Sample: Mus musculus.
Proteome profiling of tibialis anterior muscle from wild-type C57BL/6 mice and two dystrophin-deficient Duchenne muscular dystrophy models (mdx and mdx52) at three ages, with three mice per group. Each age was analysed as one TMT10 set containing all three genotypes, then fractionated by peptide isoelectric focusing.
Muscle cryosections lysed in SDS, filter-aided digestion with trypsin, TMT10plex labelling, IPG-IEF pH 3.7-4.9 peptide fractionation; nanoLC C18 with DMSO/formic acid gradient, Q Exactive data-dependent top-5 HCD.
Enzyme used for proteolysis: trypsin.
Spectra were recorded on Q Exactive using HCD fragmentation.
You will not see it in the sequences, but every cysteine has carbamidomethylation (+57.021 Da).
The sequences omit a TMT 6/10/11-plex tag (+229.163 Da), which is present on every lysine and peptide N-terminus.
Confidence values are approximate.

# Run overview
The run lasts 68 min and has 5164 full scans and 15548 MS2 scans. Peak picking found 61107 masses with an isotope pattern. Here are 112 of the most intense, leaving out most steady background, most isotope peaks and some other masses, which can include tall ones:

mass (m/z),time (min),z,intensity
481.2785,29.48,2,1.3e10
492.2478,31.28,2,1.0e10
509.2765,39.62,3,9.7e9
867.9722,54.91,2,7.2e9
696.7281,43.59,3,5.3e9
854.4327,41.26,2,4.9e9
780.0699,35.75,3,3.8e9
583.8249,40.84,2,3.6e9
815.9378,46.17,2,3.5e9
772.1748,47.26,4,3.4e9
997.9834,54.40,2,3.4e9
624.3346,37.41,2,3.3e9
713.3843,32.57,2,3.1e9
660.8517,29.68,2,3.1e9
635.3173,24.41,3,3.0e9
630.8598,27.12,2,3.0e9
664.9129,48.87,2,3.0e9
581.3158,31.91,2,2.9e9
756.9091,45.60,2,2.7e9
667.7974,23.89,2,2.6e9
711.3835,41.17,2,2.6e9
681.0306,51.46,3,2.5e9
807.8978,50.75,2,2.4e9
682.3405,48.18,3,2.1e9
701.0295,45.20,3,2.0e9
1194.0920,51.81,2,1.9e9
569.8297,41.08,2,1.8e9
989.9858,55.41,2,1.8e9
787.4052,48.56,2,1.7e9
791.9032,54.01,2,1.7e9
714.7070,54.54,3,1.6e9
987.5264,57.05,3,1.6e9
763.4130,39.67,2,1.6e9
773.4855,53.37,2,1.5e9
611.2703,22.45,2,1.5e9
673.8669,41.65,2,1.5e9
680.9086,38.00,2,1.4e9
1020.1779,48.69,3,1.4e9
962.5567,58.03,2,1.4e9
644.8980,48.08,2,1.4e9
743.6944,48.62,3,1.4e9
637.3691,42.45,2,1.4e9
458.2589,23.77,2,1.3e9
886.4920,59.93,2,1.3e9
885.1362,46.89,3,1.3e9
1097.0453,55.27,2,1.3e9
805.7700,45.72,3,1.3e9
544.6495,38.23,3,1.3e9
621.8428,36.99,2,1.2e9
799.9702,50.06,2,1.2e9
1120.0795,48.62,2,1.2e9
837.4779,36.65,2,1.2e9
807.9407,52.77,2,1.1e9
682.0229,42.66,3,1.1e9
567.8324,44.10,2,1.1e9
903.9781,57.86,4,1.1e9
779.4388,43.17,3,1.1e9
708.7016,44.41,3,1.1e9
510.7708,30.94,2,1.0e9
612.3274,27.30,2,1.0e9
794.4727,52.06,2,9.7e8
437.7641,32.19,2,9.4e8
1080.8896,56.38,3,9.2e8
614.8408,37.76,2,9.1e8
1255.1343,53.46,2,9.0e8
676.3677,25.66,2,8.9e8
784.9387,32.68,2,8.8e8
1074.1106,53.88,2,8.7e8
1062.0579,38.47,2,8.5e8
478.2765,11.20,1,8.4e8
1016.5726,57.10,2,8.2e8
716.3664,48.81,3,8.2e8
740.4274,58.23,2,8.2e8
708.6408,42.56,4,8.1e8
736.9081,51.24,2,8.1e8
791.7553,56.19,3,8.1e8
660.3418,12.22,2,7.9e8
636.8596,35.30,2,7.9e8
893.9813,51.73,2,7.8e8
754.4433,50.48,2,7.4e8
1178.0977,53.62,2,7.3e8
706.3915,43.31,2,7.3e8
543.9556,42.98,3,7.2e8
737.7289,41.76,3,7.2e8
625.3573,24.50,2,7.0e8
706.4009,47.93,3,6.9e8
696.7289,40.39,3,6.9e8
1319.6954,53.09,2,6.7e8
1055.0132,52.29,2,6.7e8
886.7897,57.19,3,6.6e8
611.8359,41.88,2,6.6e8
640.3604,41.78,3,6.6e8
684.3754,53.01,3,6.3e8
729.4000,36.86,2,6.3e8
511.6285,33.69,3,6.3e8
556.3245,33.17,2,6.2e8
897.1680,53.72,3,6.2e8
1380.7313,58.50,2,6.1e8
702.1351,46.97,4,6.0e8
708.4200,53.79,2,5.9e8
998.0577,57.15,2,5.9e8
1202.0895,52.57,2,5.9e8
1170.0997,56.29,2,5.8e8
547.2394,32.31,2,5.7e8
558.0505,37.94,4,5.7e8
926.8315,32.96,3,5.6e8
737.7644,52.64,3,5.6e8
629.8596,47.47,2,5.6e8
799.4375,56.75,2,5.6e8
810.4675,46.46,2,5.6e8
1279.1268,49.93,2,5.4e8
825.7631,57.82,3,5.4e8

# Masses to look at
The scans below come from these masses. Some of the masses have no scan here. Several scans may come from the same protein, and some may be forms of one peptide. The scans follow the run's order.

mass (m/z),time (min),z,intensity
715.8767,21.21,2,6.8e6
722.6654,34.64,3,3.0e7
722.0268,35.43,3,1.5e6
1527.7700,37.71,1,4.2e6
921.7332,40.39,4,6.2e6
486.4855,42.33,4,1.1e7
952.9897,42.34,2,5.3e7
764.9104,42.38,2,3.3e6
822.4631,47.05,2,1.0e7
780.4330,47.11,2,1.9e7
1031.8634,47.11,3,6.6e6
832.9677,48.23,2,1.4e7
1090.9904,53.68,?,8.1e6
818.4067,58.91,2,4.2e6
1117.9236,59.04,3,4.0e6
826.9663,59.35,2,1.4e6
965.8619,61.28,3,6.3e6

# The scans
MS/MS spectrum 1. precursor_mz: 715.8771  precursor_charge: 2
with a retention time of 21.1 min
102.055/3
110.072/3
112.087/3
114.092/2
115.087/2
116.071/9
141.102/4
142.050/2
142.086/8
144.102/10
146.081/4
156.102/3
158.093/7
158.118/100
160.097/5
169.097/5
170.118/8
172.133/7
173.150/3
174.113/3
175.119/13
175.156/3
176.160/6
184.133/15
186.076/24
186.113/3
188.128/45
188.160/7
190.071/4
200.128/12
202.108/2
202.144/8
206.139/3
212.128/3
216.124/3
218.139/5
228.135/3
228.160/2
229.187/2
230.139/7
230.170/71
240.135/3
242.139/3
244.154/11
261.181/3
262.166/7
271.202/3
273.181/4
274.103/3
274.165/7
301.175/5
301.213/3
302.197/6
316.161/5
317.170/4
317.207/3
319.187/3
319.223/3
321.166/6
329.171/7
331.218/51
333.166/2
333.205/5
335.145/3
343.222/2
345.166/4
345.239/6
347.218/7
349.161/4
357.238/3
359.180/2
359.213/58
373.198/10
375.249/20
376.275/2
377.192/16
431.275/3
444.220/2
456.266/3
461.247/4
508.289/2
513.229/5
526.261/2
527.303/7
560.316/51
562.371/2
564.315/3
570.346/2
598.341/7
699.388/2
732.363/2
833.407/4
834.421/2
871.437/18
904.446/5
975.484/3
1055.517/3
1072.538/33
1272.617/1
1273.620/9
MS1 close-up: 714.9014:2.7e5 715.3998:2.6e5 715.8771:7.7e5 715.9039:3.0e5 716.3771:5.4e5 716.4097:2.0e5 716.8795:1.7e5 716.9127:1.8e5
Identified fragments: 102.055 [immonium E] | 112.087 [immonium R-NH3] | 158.093 [y1-NH3] | 175.119 [y1] | 230.170 [cleaved tag] | 240.135 [internal PAA] | 274.103 [internal TGD] | 316.161 [y3-NH3] | 329.171 [y6-H2O++] | 331.218 [a1] | 359.213 [b1] | 444.220 [y4-NH3] | 456.266 [b2] | 461.247 [y4] | 513.229 [internal PAATGD] | 527.303 [b3] | 560.316 [y5] | 570.346 [a4] | 598.341 [b4] | 699.388 [b5] | 732.363 [y7] | 833.407 [y8] | 871.437 [b7] | 904.446 [y9] | 975.484 [y10] | 1055.517 [y11-NH3] | 1072.538 [y11]
Candidates:
  EPAATGDVQGTR (confidence 99%)
Source protein: Xin actin-binding repeat-containing protein 1 (Xirp1, O70373)

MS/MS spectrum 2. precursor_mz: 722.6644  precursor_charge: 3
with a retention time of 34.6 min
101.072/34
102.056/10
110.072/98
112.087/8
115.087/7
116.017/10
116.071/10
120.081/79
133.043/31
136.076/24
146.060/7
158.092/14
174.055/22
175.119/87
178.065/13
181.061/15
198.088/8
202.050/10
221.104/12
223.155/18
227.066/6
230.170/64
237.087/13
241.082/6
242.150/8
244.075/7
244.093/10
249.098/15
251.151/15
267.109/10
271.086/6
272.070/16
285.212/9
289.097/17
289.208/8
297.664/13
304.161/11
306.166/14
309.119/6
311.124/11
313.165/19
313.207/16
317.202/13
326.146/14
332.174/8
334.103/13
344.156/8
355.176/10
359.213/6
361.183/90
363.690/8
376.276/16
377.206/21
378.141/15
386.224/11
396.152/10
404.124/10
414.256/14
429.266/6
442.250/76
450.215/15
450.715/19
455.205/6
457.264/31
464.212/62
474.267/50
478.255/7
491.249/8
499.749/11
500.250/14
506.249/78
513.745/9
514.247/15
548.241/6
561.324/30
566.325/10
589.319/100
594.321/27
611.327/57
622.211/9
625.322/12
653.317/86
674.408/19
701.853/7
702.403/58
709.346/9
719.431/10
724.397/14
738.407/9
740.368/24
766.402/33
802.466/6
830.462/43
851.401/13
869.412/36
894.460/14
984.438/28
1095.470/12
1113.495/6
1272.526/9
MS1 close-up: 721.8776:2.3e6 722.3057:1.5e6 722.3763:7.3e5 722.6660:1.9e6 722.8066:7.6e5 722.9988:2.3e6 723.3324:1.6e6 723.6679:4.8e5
Identified fragments: 101.072 [immonium Q] | 102.056 [immonium E] | 110.072 [immonium H] | 112.087 [immonium R-NH3] | 120.081 [immonium F] | 133.043 [immonium C(cam)] | 158.092 [y1-NH3] | 175.119 [y1] | 223.155 [internal HI-CO] | 230.170 [cleaved tag] | 242.150 [internal LQ] | 244.093 [internal QD] | 249.098 [internal EH-H2O] | 251.151 [internal HI] | 267.109 [internal EH] | 289.097 [internal QC] | 304.161 [y2] | 306.166 [y5++] | 344.156 [y3-NH3] | 361.183 [y3] | 377.206 [b1] | 378.141 [internal EEH-H2O] | 396.152 [internal EEH] | 404.124 [internal CQD] | 442.250 [b2-CH4SO] | 474.267 [y4] | 478.255 [a2] | 506.249 [b2] | 548.241 [y9-NH3++] | 589.319 [b3-CH4SO] | 611.327 [y5] | 625.322 [a3] | 653.317 [b3] | 702.403 [b4-CH4SO] | 738.407 [a4] | 740.368 [y6] | 766.402 [b4] | 830.462 [b5-CH4SO] | 851.401 [y7-H2O] | 869.412 [y7] | 894.460 [b5] | 984.438 [y8] | 1095.470 [y9-NH3] | 1272.526 [y10]
Candidates:
  M(ox)EFLQCQDEEHIGER (confidence 99%)
Source protein: Isoform 3 of Titin (Ttn, A2ASS6-3)

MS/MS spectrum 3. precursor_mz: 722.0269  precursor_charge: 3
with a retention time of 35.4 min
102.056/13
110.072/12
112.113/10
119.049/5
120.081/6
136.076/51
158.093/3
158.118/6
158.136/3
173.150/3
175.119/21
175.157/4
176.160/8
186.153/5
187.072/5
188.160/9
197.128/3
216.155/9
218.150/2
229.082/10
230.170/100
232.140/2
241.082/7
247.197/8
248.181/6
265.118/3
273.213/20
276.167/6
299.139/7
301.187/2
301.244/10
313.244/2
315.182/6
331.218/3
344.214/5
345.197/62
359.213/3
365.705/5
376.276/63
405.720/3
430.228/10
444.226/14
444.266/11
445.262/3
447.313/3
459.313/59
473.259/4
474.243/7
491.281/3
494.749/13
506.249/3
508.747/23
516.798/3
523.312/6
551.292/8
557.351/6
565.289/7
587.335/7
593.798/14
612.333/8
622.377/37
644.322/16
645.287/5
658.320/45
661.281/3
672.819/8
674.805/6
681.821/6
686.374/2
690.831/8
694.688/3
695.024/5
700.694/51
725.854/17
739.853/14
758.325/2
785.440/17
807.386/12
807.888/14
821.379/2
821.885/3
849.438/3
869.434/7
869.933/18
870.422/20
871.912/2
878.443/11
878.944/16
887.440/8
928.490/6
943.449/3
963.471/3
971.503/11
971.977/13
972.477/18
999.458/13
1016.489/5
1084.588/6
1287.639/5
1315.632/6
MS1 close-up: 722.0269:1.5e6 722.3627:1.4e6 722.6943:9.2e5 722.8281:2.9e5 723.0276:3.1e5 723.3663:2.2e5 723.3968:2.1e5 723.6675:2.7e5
Identified fragments: 102.056 [immonium E] | 136.076 [immonium Y] | 230.170 [cleaved tag] | 315.182 [b3++] | 345.197 [b1] | 376.276 [y1] | 444.226 [b5++] | 445.262 [a2] | 459.313 [y2-CH4SO] | 473.259 [b2] | 508.747 [b6++] | 523.312 [y2] | 565.289 [b7++] | 593.798 [b8++] | 612.333 [b3-NH3] | 622.377 [y3-CH4SO] | 658.320 [b9++] | 686.374 [y3] | 700.694 [precursor-CH4SO+++] | 739.853 [b10++] | 785.440 [y4-CH4SO] | 821.379 [b11++] | 821.885 [b11++ isotope] | 849.438 [y4] | 869.434 [b5-H2O] | 870.422 [b5-NH3] | 887.440 [b5] | 971.503 [y6-CH4SO] | 999.458 [b6-NH3] | 1016.489 [b6] | 1084.588 [y7-CH4SO] | 1287.639 [a9] | 1315.632 [b9]
Candidates:
  DQREEELGEYYM(ox)K (confidence 99%)
Source protein: Transcription elongation factor SPT5 (Supt5h, O55201)

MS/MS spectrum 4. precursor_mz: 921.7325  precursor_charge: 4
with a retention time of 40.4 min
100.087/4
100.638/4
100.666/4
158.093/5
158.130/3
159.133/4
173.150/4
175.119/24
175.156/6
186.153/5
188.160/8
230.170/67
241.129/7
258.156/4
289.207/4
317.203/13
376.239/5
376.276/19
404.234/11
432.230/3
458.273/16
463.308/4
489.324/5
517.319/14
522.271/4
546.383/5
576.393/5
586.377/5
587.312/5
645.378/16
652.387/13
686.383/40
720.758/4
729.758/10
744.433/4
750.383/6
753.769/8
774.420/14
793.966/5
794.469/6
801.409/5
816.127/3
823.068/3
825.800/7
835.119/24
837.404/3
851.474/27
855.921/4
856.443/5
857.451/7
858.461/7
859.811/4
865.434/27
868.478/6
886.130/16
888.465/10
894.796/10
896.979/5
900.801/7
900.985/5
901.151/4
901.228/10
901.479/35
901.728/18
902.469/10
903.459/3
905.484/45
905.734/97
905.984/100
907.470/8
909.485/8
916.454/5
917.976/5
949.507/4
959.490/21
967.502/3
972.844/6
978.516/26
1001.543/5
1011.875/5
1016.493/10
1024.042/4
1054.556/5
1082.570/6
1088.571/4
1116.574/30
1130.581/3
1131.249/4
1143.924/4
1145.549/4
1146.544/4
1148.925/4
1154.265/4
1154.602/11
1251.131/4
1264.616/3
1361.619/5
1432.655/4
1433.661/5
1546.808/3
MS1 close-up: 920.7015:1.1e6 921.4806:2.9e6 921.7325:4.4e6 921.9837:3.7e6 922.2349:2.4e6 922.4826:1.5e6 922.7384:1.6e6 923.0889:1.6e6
Identified fragments: 158.093 [y1-NH3] | 175.119 [y1] | 230.170 [cleaved tag] | 258.156 [y2-CH4SO] | 289.207 [a1] | 317.203 [b1] | 376.239 [a2] | 404.234 [b2] | 458.273 [y4-CH4SO] | 489.324 [a3] | 517.319 [b3] | 522.271 [y4] | 586.377 [internal DLK] | 587.312 [y5-CH4SO] | 645.378 [b4] | 686.383 [y6-CH4SO] | 729.758 [b13+++] | 750.383 [y6] | 774.420 [b5] | 793.966 [b10++] | 794.469 [b10++ isotope] | 801.409 [y7-CH4SO] | 851.474 [b11++] | 868.478 [b17+++] | 888.465 [b6] | 894.796 [y19+++] | 905.484 [precursor-CH4SO++++] | 905.734 [precursor-CH4SO++++ isotope] | 905.984 [precursor-CH4SO++++ 2nd isotope] | 978.516 [b20+++] | 1001.543 [b7] | 1054.556 [b22+++] | 1116.574 [b8] | 1145.549 [y10-CH4SO] | 1146.544 [y10-CH4SO isotope] | 1361.619 [y12-CH4SO] | 1432.655 [y13-CH4SO] | 1433.661 [y13-CH4SO isotope]
Candidates:
  SSLQENLDLKDKQASEENTDVETVM(ox)R selected as M+1 (confidence 95%)
Source protein: Supervillin (Svil, Q8K4L3)

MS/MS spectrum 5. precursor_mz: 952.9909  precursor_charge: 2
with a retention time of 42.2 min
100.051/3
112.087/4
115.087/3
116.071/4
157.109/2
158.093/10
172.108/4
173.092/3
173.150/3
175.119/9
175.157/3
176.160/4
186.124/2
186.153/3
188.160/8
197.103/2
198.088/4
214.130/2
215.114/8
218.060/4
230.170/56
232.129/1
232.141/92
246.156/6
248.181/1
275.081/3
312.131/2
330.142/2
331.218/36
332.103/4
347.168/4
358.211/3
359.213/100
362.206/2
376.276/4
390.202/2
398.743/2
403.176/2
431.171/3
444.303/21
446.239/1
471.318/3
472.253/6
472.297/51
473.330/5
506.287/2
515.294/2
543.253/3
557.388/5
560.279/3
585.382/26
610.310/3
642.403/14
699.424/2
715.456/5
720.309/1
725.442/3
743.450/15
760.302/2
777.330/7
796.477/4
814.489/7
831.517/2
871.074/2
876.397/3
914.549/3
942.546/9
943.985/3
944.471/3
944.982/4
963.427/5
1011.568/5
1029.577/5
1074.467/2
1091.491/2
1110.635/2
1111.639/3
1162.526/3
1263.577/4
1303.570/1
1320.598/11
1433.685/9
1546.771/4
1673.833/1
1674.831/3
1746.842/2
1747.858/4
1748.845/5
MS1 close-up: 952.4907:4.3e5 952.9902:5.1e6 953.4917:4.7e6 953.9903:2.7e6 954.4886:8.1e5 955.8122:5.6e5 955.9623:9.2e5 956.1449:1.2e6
Identified fragments: 112.087 [immonium R-NH3] | 157.109 [y1-H2O] | 158.093 [y1-NH3] | 173.092 [internal TA] | 175.119 [y1] | 214.130 [y2-H2O] | 215.114 [y2-NH3] | 218.060 [internal GC] | 230.170 [cleaved tag] | 232.141 [y2] | 275.081 [internal CN] | 330.142 [y3-NH3] | 331.218 [a1] | 332.103 [internal GCN] | 347.168 [y3] | 359.213 [b1] | 431.171 [internal VGCN] | 444.303 [a2] | 446.239 [y4] | 472.297 [b2] | 543.253 [y5-NH3] | 557.388 [a3] | 560.279 [y5] | 585.382 [b3] | 642.403 [b4] | 715.456 [a5] | 720.309 [y6] | 725.442 [b5-H2O] | 743.450 [b5] | 760.302 [y7-NH3] | 777.330 [y7] | 796.477 [b6-H2O] | 814.489 [b6] | 876.397 [y8] | 914.549 [a7] | 942.546 [b7] | 943.985 [precursor-H2O++] | 944.471 [precursor-NH3++] | 963.427 [y9] | 1011.568 [b8-H2O] | 1029.577 [b8] | 1074.467 [y10-NH3] | 1091.491 [y10] | 1110.635 [b9-H2O] | 1162.526 [y11] | 1263.577 [y12] | 1303.570 [y13-NH3] | 1320.598 [y13] | 1433.685 [y14] | 1546.771 [y15] | 1673.833 [b14]
Candidates:
  EILGTAQSVGCNVDGR (confidence 99%)
Source protein: Large ribosomal subunit protein uL11 (Rpl12, P35979)

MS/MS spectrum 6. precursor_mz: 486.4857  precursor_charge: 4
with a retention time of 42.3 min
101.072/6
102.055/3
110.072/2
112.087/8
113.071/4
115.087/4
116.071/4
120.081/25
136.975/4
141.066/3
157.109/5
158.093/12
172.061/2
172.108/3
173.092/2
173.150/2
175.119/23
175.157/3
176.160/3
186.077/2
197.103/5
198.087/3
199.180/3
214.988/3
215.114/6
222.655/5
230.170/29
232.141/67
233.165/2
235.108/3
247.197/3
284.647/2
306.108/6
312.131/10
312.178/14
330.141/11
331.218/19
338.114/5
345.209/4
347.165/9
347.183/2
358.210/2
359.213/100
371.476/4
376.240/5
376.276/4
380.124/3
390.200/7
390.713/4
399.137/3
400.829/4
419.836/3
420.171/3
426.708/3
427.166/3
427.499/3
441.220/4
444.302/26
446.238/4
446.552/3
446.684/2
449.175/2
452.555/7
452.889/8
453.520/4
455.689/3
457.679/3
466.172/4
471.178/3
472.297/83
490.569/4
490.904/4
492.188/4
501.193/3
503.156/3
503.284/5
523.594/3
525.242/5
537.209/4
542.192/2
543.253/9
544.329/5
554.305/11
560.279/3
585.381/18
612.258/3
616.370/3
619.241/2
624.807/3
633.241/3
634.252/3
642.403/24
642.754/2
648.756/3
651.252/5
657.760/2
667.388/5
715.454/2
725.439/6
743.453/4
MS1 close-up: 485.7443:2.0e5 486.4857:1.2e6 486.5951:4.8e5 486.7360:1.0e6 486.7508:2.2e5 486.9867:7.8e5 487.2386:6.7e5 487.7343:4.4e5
Identified fragments: nothing assigned
Candidates: unassigned

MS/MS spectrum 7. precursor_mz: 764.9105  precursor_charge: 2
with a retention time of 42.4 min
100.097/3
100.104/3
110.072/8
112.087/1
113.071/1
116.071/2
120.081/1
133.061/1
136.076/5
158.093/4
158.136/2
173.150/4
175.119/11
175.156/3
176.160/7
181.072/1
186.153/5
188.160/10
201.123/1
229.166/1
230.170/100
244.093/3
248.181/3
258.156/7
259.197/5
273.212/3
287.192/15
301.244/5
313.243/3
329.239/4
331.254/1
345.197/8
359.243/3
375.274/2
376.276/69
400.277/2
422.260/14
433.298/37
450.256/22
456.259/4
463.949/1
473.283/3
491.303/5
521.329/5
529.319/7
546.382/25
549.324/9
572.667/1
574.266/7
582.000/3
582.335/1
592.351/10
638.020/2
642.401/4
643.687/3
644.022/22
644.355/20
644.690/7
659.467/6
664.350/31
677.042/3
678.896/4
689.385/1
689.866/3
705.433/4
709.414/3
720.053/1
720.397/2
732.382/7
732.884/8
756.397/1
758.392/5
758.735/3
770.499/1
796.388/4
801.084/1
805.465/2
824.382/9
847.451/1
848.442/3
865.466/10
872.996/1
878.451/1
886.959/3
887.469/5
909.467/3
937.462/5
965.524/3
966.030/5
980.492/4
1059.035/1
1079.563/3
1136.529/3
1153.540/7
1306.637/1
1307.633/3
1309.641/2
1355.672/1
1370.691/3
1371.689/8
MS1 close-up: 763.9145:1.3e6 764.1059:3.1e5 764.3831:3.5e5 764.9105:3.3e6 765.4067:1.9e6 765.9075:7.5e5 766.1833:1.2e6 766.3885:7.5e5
Identified fragments: 136.076 [immonium Y] | 230.170 [cleaved tag] | 259.197 [a1] | 287.192 [b1] | 376.276 [y1] | 422.260 [a2] | 450.256 [b2] | 491.303 [y2] | 521.329 [a3] | 549.324 [b3] | 592.351 [y3] | 664.350 [b4] | 705.433 [y4] | 756.397 [precursor-NH3++] | 796.388 [a5] | 824.382 [b5] | 847.451 [y5-H2O] | 848.442 [y5-NH3] | 865.466 [y5] | 909.467 [a6] | 937.462 [b6] | 980.492 [y6] | 1079.563 [y7] | 1153.540 [b8]
Candidates:
  GYVDCLTDK (confidence 99%)
Source protein: Interferon-related developmental regulator 2 (Ifrd2, Q9D8U0)

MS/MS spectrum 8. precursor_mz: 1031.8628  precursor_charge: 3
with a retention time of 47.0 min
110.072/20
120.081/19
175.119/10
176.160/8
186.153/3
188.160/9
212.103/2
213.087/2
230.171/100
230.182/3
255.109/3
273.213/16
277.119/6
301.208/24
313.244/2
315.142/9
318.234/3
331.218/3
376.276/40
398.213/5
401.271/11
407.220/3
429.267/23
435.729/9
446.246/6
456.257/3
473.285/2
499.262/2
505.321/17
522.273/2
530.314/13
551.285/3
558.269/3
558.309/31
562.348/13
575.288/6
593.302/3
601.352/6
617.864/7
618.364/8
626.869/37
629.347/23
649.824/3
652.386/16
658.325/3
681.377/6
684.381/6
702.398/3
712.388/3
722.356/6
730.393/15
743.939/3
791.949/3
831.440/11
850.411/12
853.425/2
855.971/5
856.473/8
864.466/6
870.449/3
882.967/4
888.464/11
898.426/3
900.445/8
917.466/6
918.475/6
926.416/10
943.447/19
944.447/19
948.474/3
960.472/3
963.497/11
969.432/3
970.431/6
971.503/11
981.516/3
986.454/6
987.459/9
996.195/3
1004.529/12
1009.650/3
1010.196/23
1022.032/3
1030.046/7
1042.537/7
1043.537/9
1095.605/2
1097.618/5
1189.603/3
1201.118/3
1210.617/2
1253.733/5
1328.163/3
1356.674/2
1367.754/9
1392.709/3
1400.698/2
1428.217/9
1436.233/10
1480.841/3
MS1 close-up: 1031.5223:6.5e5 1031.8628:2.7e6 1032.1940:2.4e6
Identified fragments: 120.081 [immonium F] | 230.171 [cleaved tag] | 273.213 [a1] | 277.119 [internal FE] | 301.208 [b1] | 376.276 [y1] | 401.271 [a2] | 429.267 [b2] | 505.321 [y2] | 530.314 [a3] | 558.309 [b3] | 562.348 [y5++] | 601.352 [a4] | 617.864 [y6-H2O++] | 618.364 [y6-H2O++ isotope] | 626.869 [y6++] | 629.347 [b4] | 652.386 [y3] | 684.381 [y7++] | 702.398 [a5] | 712.388 [b5-H2O] | 730.393 [b5] | 831.440 [b6] | 855.971 [y10++] | 856.473 [y10++ isotope] | 870.449 [b7-H2O] | 888.464 [b7] | 971.503 [b8-CH4SO] | 1009.650 [y4] | 1010.196 [precursor-CH4SO+++] | 1042.537 [b9-CH4SO] | 1043.537 [b9-CH4SO isotope] | 1189.603 [b10-CH4SO] | 1367.754 [y7] | 1480.841 [y8]
Candidates:
  AQEATTGM(ox)AFEETIDENKFEK selected as M+1 (confidence 99%)
Source protein: 17S U2 SnRNP complex component HTATSF1 (Htatsf1, Q8BGC0)

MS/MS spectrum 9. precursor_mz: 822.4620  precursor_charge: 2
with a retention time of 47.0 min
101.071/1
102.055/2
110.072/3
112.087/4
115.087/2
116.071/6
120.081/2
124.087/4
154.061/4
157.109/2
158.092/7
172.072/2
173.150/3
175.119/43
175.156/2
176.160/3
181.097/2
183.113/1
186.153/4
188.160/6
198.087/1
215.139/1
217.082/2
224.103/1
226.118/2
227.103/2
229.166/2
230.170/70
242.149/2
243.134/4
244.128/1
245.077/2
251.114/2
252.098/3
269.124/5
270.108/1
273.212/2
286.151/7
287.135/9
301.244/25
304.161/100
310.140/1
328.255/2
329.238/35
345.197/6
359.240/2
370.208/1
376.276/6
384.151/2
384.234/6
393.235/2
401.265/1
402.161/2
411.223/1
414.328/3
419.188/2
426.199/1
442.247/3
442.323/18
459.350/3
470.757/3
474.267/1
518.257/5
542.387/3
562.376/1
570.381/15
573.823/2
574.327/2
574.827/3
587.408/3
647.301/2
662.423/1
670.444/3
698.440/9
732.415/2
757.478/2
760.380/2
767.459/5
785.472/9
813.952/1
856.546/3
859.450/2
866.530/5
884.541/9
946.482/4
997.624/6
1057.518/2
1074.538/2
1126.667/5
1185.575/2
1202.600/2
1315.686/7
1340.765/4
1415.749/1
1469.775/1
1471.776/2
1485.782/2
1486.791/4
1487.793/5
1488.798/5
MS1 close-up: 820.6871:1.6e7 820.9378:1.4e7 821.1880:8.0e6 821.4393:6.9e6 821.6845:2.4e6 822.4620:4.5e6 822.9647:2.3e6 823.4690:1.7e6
Identified fragments: 101.071 [immonium Q] | 102.055 [immonium E] | 112.087 [immonium R-NH3] | 157.109 [y1-H2O] | 158.092 [y1-NH3] | 175.119 [y1] | 215.139 [internal LE-CO] | 217.082 [internal DE-CO] | 230.170 [cleaved tag] | 242.149 [internal LQ] | 243.134 [internal LE] | 245.077 [internal DE] | 286.151 [y2-H2O] | 287.135 [y2-NH3] | 301.244 [a1] | 304.161 [y2] | 329.238 [b1] | 370.208 [internal LQQ] | 402.161 [y3-NH3] | 414.328 [a2] | 419.188 [y3] | 442.323 [b2] | 518.257 [y4] | 542.387 [a3] | 570.381 [b3] | 647.301 [y5] | 670.444 [a4] | 698.440 [b4] | 757.478 [a5] | 760.380 [y6] | 767.459 [b5-H2O] | 785.472 [b5] | 813.952 [precursor-NH3++] | 856.546 [a6] | 859.450 [y7] | 866.530 [b6-H2O] | 884.541 [b6] | 946.482 [y8] | 997.624 [b7] | 1057.518 [y9-NH3] | 1074.538 [y9] | 1126.667 [b8] | 1185.575 [y10-NH3] | 1202.600 [y10] | 1315.686 [y11] | 1340.765 [b10]
Candidates:
  VLQQSVLEVDER (confidence 99%)
Source protein: Protein Z-dependent protease inhibitor (Serpina10, Q8R121)

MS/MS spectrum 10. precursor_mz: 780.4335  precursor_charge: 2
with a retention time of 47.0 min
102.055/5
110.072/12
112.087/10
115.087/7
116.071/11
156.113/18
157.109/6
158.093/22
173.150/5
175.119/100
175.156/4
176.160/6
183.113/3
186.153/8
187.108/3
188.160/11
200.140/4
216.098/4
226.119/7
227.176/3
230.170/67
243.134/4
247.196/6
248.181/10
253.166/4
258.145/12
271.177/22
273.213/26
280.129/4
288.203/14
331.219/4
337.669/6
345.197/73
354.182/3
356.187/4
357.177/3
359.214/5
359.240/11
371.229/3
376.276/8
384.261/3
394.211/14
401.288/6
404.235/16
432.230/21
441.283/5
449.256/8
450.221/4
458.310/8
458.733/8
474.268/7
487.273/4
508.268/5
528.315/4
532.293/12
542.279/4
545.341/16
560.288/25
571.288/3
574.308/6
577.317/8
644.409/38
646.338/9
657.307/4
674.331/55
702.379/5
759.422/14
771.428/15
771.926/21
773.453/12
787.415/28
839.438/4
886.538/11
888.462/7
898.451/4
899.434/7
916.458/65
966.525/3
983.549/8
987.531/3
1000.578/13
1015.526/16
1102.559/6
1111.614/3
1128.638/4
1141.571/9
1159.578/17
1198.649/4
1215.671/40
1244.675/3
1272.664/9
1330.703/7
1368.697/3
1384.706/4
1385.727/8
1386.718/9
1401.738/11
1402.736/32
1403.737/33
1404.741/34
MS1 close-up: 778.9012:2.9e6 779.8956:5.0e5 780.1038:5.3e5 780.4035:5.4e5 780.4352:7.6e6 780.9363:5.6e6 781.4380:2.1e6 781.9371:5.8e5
Identified fragments: 102.055 [immonium E] | 112.087 [immonium R-NH3] | 157.109 [y1-H2O] | 158.093 [y1-NH3] | 175.119 [y1] | 187.108 [internal VS] | 216.098 [internal SQ] | 227.176 [internal LL] | 230.170 [cleaved tag] | 243.134 [internal LE] | 258.145 [internal SGL] | 271.177 [y2-NH3] | 288.203 [y2] | 345.197 [b1] | 357.177 [internal NLE] | 371.229 [internal SGLL] | 384.261 [y3-NH3] | 401.288 [y3] | 404.235 [a2] | 432.230 [b2] | 441.283 [y4-NH3] | 458.310 [y4] | 528.315 [y5-NH3] | 532.293 [a3] | 542.279 [b3-H2O] | 545.341 [y5] | 560.288 [b3] | 644.409 [y6] | 646.338 [a4] | 657.307 [b4-NH3] | 674.331 [b4] | 759.422 [a5] | 771.428 [precursor-H2O++] | 771.926 [precursor-NH3++] | 773.453 [y7] | 787.415 [b5] | 886.538 [y8] | 888.462 [a6] | 898.451 [b6-H2O] | 899.434 [b6-NH3] | 916.458 [b6] | 983.549 [y9-NH3] | 987.531 [a7] | 1000.578 [y9] | 1015.526 [b7] | 1102.559 [b8] | 1111.614 [y10-NH3] | 1128.638 [y10] | 1141.571 [b9-H2O] | 1159.578 [b9] | 1198.649 [y11-NH3] | 1215.671 [y11] | 1244.675 [a10] | 1272.664 [b10]
Candidates:
  DSQNLEVSGLLR (confidence 99%)
Source protein: Peroxisomal membrane protein 2 (Pxmp2, Q5D073)

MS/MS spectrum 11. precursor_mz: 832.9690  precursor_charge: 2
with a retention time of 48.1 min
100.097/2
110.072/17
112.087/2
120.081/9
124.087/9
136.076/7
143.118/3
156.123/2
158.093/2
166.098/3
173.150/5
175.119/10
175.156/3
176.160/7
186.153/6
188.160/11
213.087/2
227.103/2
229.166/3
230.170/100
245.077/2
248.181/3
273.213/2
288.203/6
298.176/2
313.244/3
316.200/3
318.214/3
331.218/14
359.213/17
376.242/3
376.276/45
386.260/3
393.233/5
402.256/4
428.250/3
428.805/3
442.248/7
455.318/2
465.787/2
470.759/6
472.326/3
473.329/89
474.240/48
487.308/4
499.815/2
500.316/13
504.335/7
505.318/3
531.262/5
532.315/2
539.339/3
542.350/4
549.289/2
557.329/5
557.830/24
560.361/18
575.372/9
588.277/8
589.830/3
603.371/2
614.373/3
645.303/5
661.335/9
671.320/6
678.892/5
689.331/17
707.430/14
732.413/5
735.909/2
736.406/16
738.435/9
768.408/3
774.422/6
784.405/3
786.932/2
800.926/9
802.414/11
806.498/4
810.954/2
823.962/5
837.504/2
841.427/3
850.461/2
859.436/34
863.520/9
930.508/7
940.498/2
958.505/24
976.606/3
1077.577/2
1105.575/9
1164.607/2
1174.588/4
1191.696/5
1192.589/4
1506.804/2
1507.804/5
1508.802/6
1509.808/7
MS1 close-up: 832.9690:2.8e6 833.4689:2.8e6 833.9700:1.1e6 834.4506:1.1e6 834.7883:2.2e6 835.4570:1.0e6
Identified fragments: 120.081 [immonium F] | 230.170 [cleaved tag] | 331.218 [a1] | 359.213 [b1] | 376.276 [y1] | 455.318 [y2-H2O] | 473.329 [y2] | 474.240 [b2] | 531.262 [b3] | 542.350 [y3-H2O] | 560.361 [y3] | 588.277 [b4] | 661.335 [a5] | 671.320 [b5-H2O] | 689.331 [b5] | 707.430 [y4] | 774.422 [a6] | 784.405 [b6-H2O] | 802.414 [b6] | 806.498 [y5] | 823.962 [precursor-H2O++] | 841.427 [b7-H2O] | 859.436 [b7] | 863.520 [y6] | 930.508 [a8] | 940.498 [b8-H2O] | 958.505 [b8] | 976.606 [y7] | 1077.577 [a9] | 1105.575 [b9] | 1174.588 [b10-H2O] | 1191.696 [y10]
Candidates:
  EDGGTLGVFSPK (confidence 99%)
Source protein: Kinesin-like protein KIF1B (Kif1b, Q60575) (or a close relative)

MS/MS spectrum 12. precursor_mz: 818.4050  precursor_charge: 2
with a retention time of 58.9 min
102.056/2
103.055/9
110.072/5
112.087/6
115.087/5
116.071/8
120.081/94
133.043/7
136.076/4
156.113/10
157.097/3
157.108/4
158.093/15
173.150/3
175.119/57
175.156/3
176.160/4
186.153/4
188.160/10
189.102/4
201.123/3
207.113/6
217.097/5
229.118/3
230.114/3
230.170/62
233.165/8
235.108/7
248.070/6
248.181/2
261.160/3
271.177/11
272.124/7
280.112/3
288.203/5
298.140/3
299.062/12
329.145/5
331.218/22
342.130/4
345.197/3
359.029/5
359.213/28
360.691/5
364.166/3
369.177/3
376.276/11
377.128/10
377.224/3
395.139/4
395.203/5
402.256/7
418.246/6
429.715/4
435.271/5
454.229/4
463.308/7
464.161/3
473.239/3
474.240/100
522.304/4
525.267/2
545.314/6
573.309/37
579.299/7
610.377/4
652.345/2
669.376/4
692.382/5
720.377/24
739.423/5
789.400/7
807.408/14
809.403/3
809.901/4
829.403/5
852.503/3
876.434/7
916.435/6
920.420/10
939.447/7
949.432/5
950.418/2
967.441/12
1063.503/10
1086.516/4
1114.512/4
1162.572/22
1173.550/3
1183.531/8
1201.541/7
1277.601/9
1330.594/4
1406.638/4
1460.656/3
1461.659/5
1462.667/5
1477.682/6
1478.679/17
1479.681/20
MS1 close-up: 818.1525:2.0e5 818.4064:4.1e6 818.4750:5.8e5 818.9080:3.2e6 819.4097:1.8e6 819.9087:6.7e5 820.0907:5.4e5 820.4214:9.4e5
Identified fragments: 102.056 [immonium E] | 112.087 [immonium R-NH3] | 120.081 [immonium F] | 133.043 [immonium C(cam)] | 157.108 [y1-H2O] | 158.093 [y1-NH3] | 175.119 [y1] | 207.113 [internal FS-CO] | 217.097 [internal FS-H2O] | 230.170 [cleaved tag] | 233.165 [internal FL-CO] | 235.108 [internal FS] | 248.070 [internal SC] | 261.160 [internal FL] | 271.177 [y2-NH3] | 288.203 [y2] | 331.218 [a1] | 359.213 [b1] | 377.128 [internal FSC-H2O] | 395.139 [internal FSC] | 418.246 [y3-NH3] | 435.271 [y3] | 474.240 [b2] | 522.304 [y4] | 545.314 [a3] | 573.309 [b3] | 652.345 [y5-NH3] | 669.376 [y5] | 692.382 [a4] | 720.377 [b4] | 789.400 [b5-H2O] | 807.408 [b5] | 809.403 [precursor-H2O++] | 809.901 [precursor-H2O++ isotope] | 829.403 [y6] | 916.435 [y7] | 939.447 [a6] | 949.432 [b6-H2O] | 967.441 [b6] | 1063.503 [y8] | 1086.516 [a7] | 1114.512 [b7] | 1162.572 [y9] | 1173.550 [a8] | 1183.531 [b8-H2O] | 1201.541 [b8] | 1277.601 [y10] | 1330.594 [b9-H2O]
Candidates:
  EDVFSCFSFLR (confidence 99%)
Source protein: Dihydroxyacetone phosphate acyltransferase (Gnpat, P98192)

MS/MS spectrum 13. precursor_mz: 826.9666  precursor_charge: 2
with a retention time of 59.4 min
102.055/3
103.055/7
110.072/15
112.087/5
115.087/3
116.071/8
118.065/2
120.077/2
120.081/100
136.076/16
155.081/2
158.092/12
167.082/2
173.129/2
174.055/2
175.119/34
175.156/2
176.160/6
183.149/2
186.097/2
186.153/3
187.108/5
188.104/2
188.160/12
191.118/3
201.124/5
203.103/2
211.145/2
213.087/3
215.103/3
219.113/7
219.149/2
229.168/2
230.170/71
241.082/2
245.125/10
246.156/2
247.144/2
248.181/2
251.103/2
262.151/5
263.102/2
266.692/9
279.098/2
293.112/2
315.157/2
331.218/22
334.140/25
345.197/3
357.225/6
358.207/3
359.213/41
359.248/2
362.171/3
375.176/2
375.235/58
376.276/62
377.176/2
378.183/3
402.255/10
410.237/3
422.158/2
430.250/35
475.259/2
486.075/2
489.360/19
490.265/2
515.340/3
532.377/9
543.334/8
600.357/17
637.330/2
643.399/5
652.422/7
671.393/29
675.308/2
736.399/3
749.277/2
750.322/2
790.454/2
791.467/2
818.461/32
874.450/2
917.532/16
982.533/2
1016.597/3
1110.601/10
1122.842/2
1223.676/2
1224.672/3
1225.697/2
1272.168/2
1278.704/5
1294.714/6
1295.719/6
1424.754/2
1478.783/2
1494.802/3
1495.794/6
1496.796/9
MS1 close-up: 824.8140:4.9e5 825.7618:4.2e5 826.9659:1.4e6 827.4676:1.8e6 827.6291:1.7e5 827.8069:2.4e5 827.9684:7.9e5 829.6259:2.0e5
Identified fragments: 102.055 [immonium E] | 112.087 [immonium R-NH3] | 120.081 [immonium F] | 158.092 [y1-NH3] | 173.129 [internal IS-CO] | 175.119 [y1] | 191.118 [internal AF-CO] | 201.124 [internal IS] | 219.113 [internal AF] | 219.149 [internal FV-CO] | 230.170 [cleaved tag] | 245.125 [y2-NH3] | 247.144 [internal FV] | 262.151 [y2] | 263.102 [internal FD] | 331.218 [a1] | 357.225 [y3-H2O] | 358.207 [y3-NH3] | 359.213 [b1] | 362.171 [internal VFD] | 375.235 [y3] | 402.255 [a2] | 430.250 [b2] | 490.265 [y4] | 515.340 [a3] | 543.334 [b3] | 600.357 [b4] | 637.330 [y5] | 643.399 [a5] | 671.393 [b5] | 736.399 [y6] | 818.461 [b6] | 917.532 [b7] | 982.533 [y8] | 1016.597 [b8] | 1110.601 [y10] | 1223.676 [y11] | 1224.672 [y11 isotope] | 1278.704 [b10] | 1294.714 [y12] | 1295.719 [y12 isotope]
Candidates:
  EALGAFVVFDISR (confidence 99%)
Source protein: Ras-related protein Rab-32 (Rab32, Q9CZE3)

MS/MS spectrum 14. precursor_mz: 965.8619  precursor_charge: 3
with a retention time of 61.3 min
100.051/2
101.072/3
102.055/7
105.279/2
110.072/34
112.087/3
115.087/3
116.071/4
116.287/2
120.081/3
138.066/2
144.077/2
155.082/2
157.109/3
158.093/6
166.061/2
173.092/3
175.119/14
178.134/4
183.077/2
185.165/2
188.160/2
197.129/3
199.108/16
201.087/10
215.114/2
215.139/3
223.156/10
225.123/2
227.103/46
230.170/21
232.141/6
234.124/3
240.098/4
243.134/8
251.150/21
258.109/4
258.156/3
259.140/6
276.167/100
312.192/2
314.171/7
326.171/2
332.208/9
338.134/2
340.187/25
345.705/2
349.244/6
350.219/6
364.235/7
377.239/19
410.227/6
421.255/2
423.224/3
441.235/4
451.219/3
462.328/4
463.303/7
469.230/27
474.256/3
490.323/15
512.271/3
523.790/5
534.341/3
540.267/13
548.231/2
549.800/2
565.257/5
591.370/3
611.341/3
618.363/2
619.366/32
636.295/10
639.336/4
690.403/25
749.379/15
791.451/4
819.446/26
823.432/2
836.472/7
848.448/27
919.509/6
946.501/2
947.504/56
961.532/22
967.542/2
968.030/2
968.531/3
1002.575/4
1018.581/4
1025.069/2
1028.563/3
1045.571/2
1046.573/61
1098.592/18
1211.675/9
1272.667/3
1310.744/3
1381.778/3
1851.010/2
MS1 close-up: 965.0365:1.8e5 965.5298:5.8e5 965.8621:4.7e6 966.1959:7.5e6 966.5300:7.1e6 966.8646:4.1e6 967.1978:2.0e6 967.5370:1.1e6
Identified fragments: 101.072 [immonium Q] | 102.055 [immonium E] | 110.072 [immonium H] | 112.087 [immonium R-NH3] | 120.081 [immonium F] | 157.109 [y1-H2O] | 158.093 [y1-NH3] | 173.092 [internal EA-CO] | 175.119 [y1] | 183.077 [internal EA-H2O] | 197.129 [internal VP] | 199.108 [internal PE-CO] | 201.087 [internal EA] | 215.139 [internal IE-CO] | 223.156 [internal LH-CO] | 225.123 [internal IE-H2O] | 227.103 [internal PE] | 230.170 [cleaved tag] | 240.098 [internal EQ-H2O] | 243.134 [internal IE] | 251.150 [internal LH] | 258.109 [internal EQ] | 258.156 [y2-H2O] | 259.140 [y2-NH3] | 276.167 [y2] | 314.171 [internal IEA] | 326.171 [internal VPE] | 340.187 [internal PEL] | 349.244 [a1] | 350.219 [internal VLH] | 364.235 [internal LHL] | 377.239 [b1] | 421.255 [internal AVLH] | 462.328 [a2] | 463.303 [internal VLHL] | 469.230 [internal PELE] | 490.323 [b2] | 540.267 [internal PELEA] | 548.231 [y5-NH3] | 549.800 [y10++] | 565.257 [y5] | 591.370 [a3] | 619.366 [b3] | 636.295 [y6] | 639.336 [internal PELEAV] | 690.403 [b4] | 749.379 [y7] | 791.451 [a5] | 819.446 [b5] | 848.448 [y8] | 919.509 [a6] | 947.504 [b6] | 961.532 [y9] | 968.030 [b15++] | 968.531 [b15++ isotope] | 1018.581 [a7] | 1028.563 [b7-H2O] | 1046.573 [b7] | 1098.592 [y10] | 1211.675 [y11] | 1272.667 [b9] | 1310.744 [y12] | 1381.778 [y13]
Candidates:
  FIEAEQVPELEAVLHLVIASSDTR (confidence 99%)
Source protein: Proteasome adapter and scaffold protein ECM29 (Ecpas, Q6PDI5)

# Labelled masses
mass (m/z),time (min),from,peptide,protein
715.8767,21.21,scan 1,EPAATGDVQGTR,Xirp1
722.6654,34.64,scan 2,M(ox)EFLQCQDEEHIGER,Ttn
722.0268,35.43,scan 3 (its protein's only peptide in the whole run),DQREEELGEYYM(ox)K,Supt5h (rests on one peptide)
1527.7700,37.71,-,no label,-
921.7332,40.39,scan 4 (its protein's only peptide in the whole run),SSLQENLDLKDKQASEENTDVETVM(ox)R selected as M+1,Svil (rests on one peptide)
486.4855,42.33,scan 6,no label,-
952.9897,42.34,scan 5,EILGTAQSVGCNVDGR,Rpl12
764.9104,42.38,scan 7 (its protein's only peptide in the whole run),GYVDCLTDK,Ifrd2 (rests on one peptide)
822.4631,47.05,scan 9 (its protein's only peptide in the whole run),VLQQSVLEVDER,Serpina10 (rests on one peptide)
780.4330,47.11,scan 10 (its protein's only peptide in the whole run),DSQNLEVSGLLR,Pxmp2 (rests on one peptide)
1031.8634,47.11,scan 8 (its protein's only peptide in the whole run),AQEATTGM(ox)AFEETIDENKFEK selected as M+1,Htatsf1 (rests on one peptide)
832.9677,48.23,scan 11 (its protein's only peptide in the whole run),EDGGTLGVFSPK,Kif1b (or a close relative) (rests on one peptide)
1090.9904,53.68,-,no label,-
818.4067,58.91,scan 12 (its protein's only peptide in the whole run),EDVFSCFSFLR,Gnpat (rests on one peptide)
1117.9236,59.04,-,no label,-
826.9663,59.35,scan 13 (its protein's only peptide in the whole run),EALGAFVVFDISR,Rab32 (rests on one peptide)
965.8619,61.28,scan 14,FIEAEQVPELEAVLHLVIASSDTR,Ecpas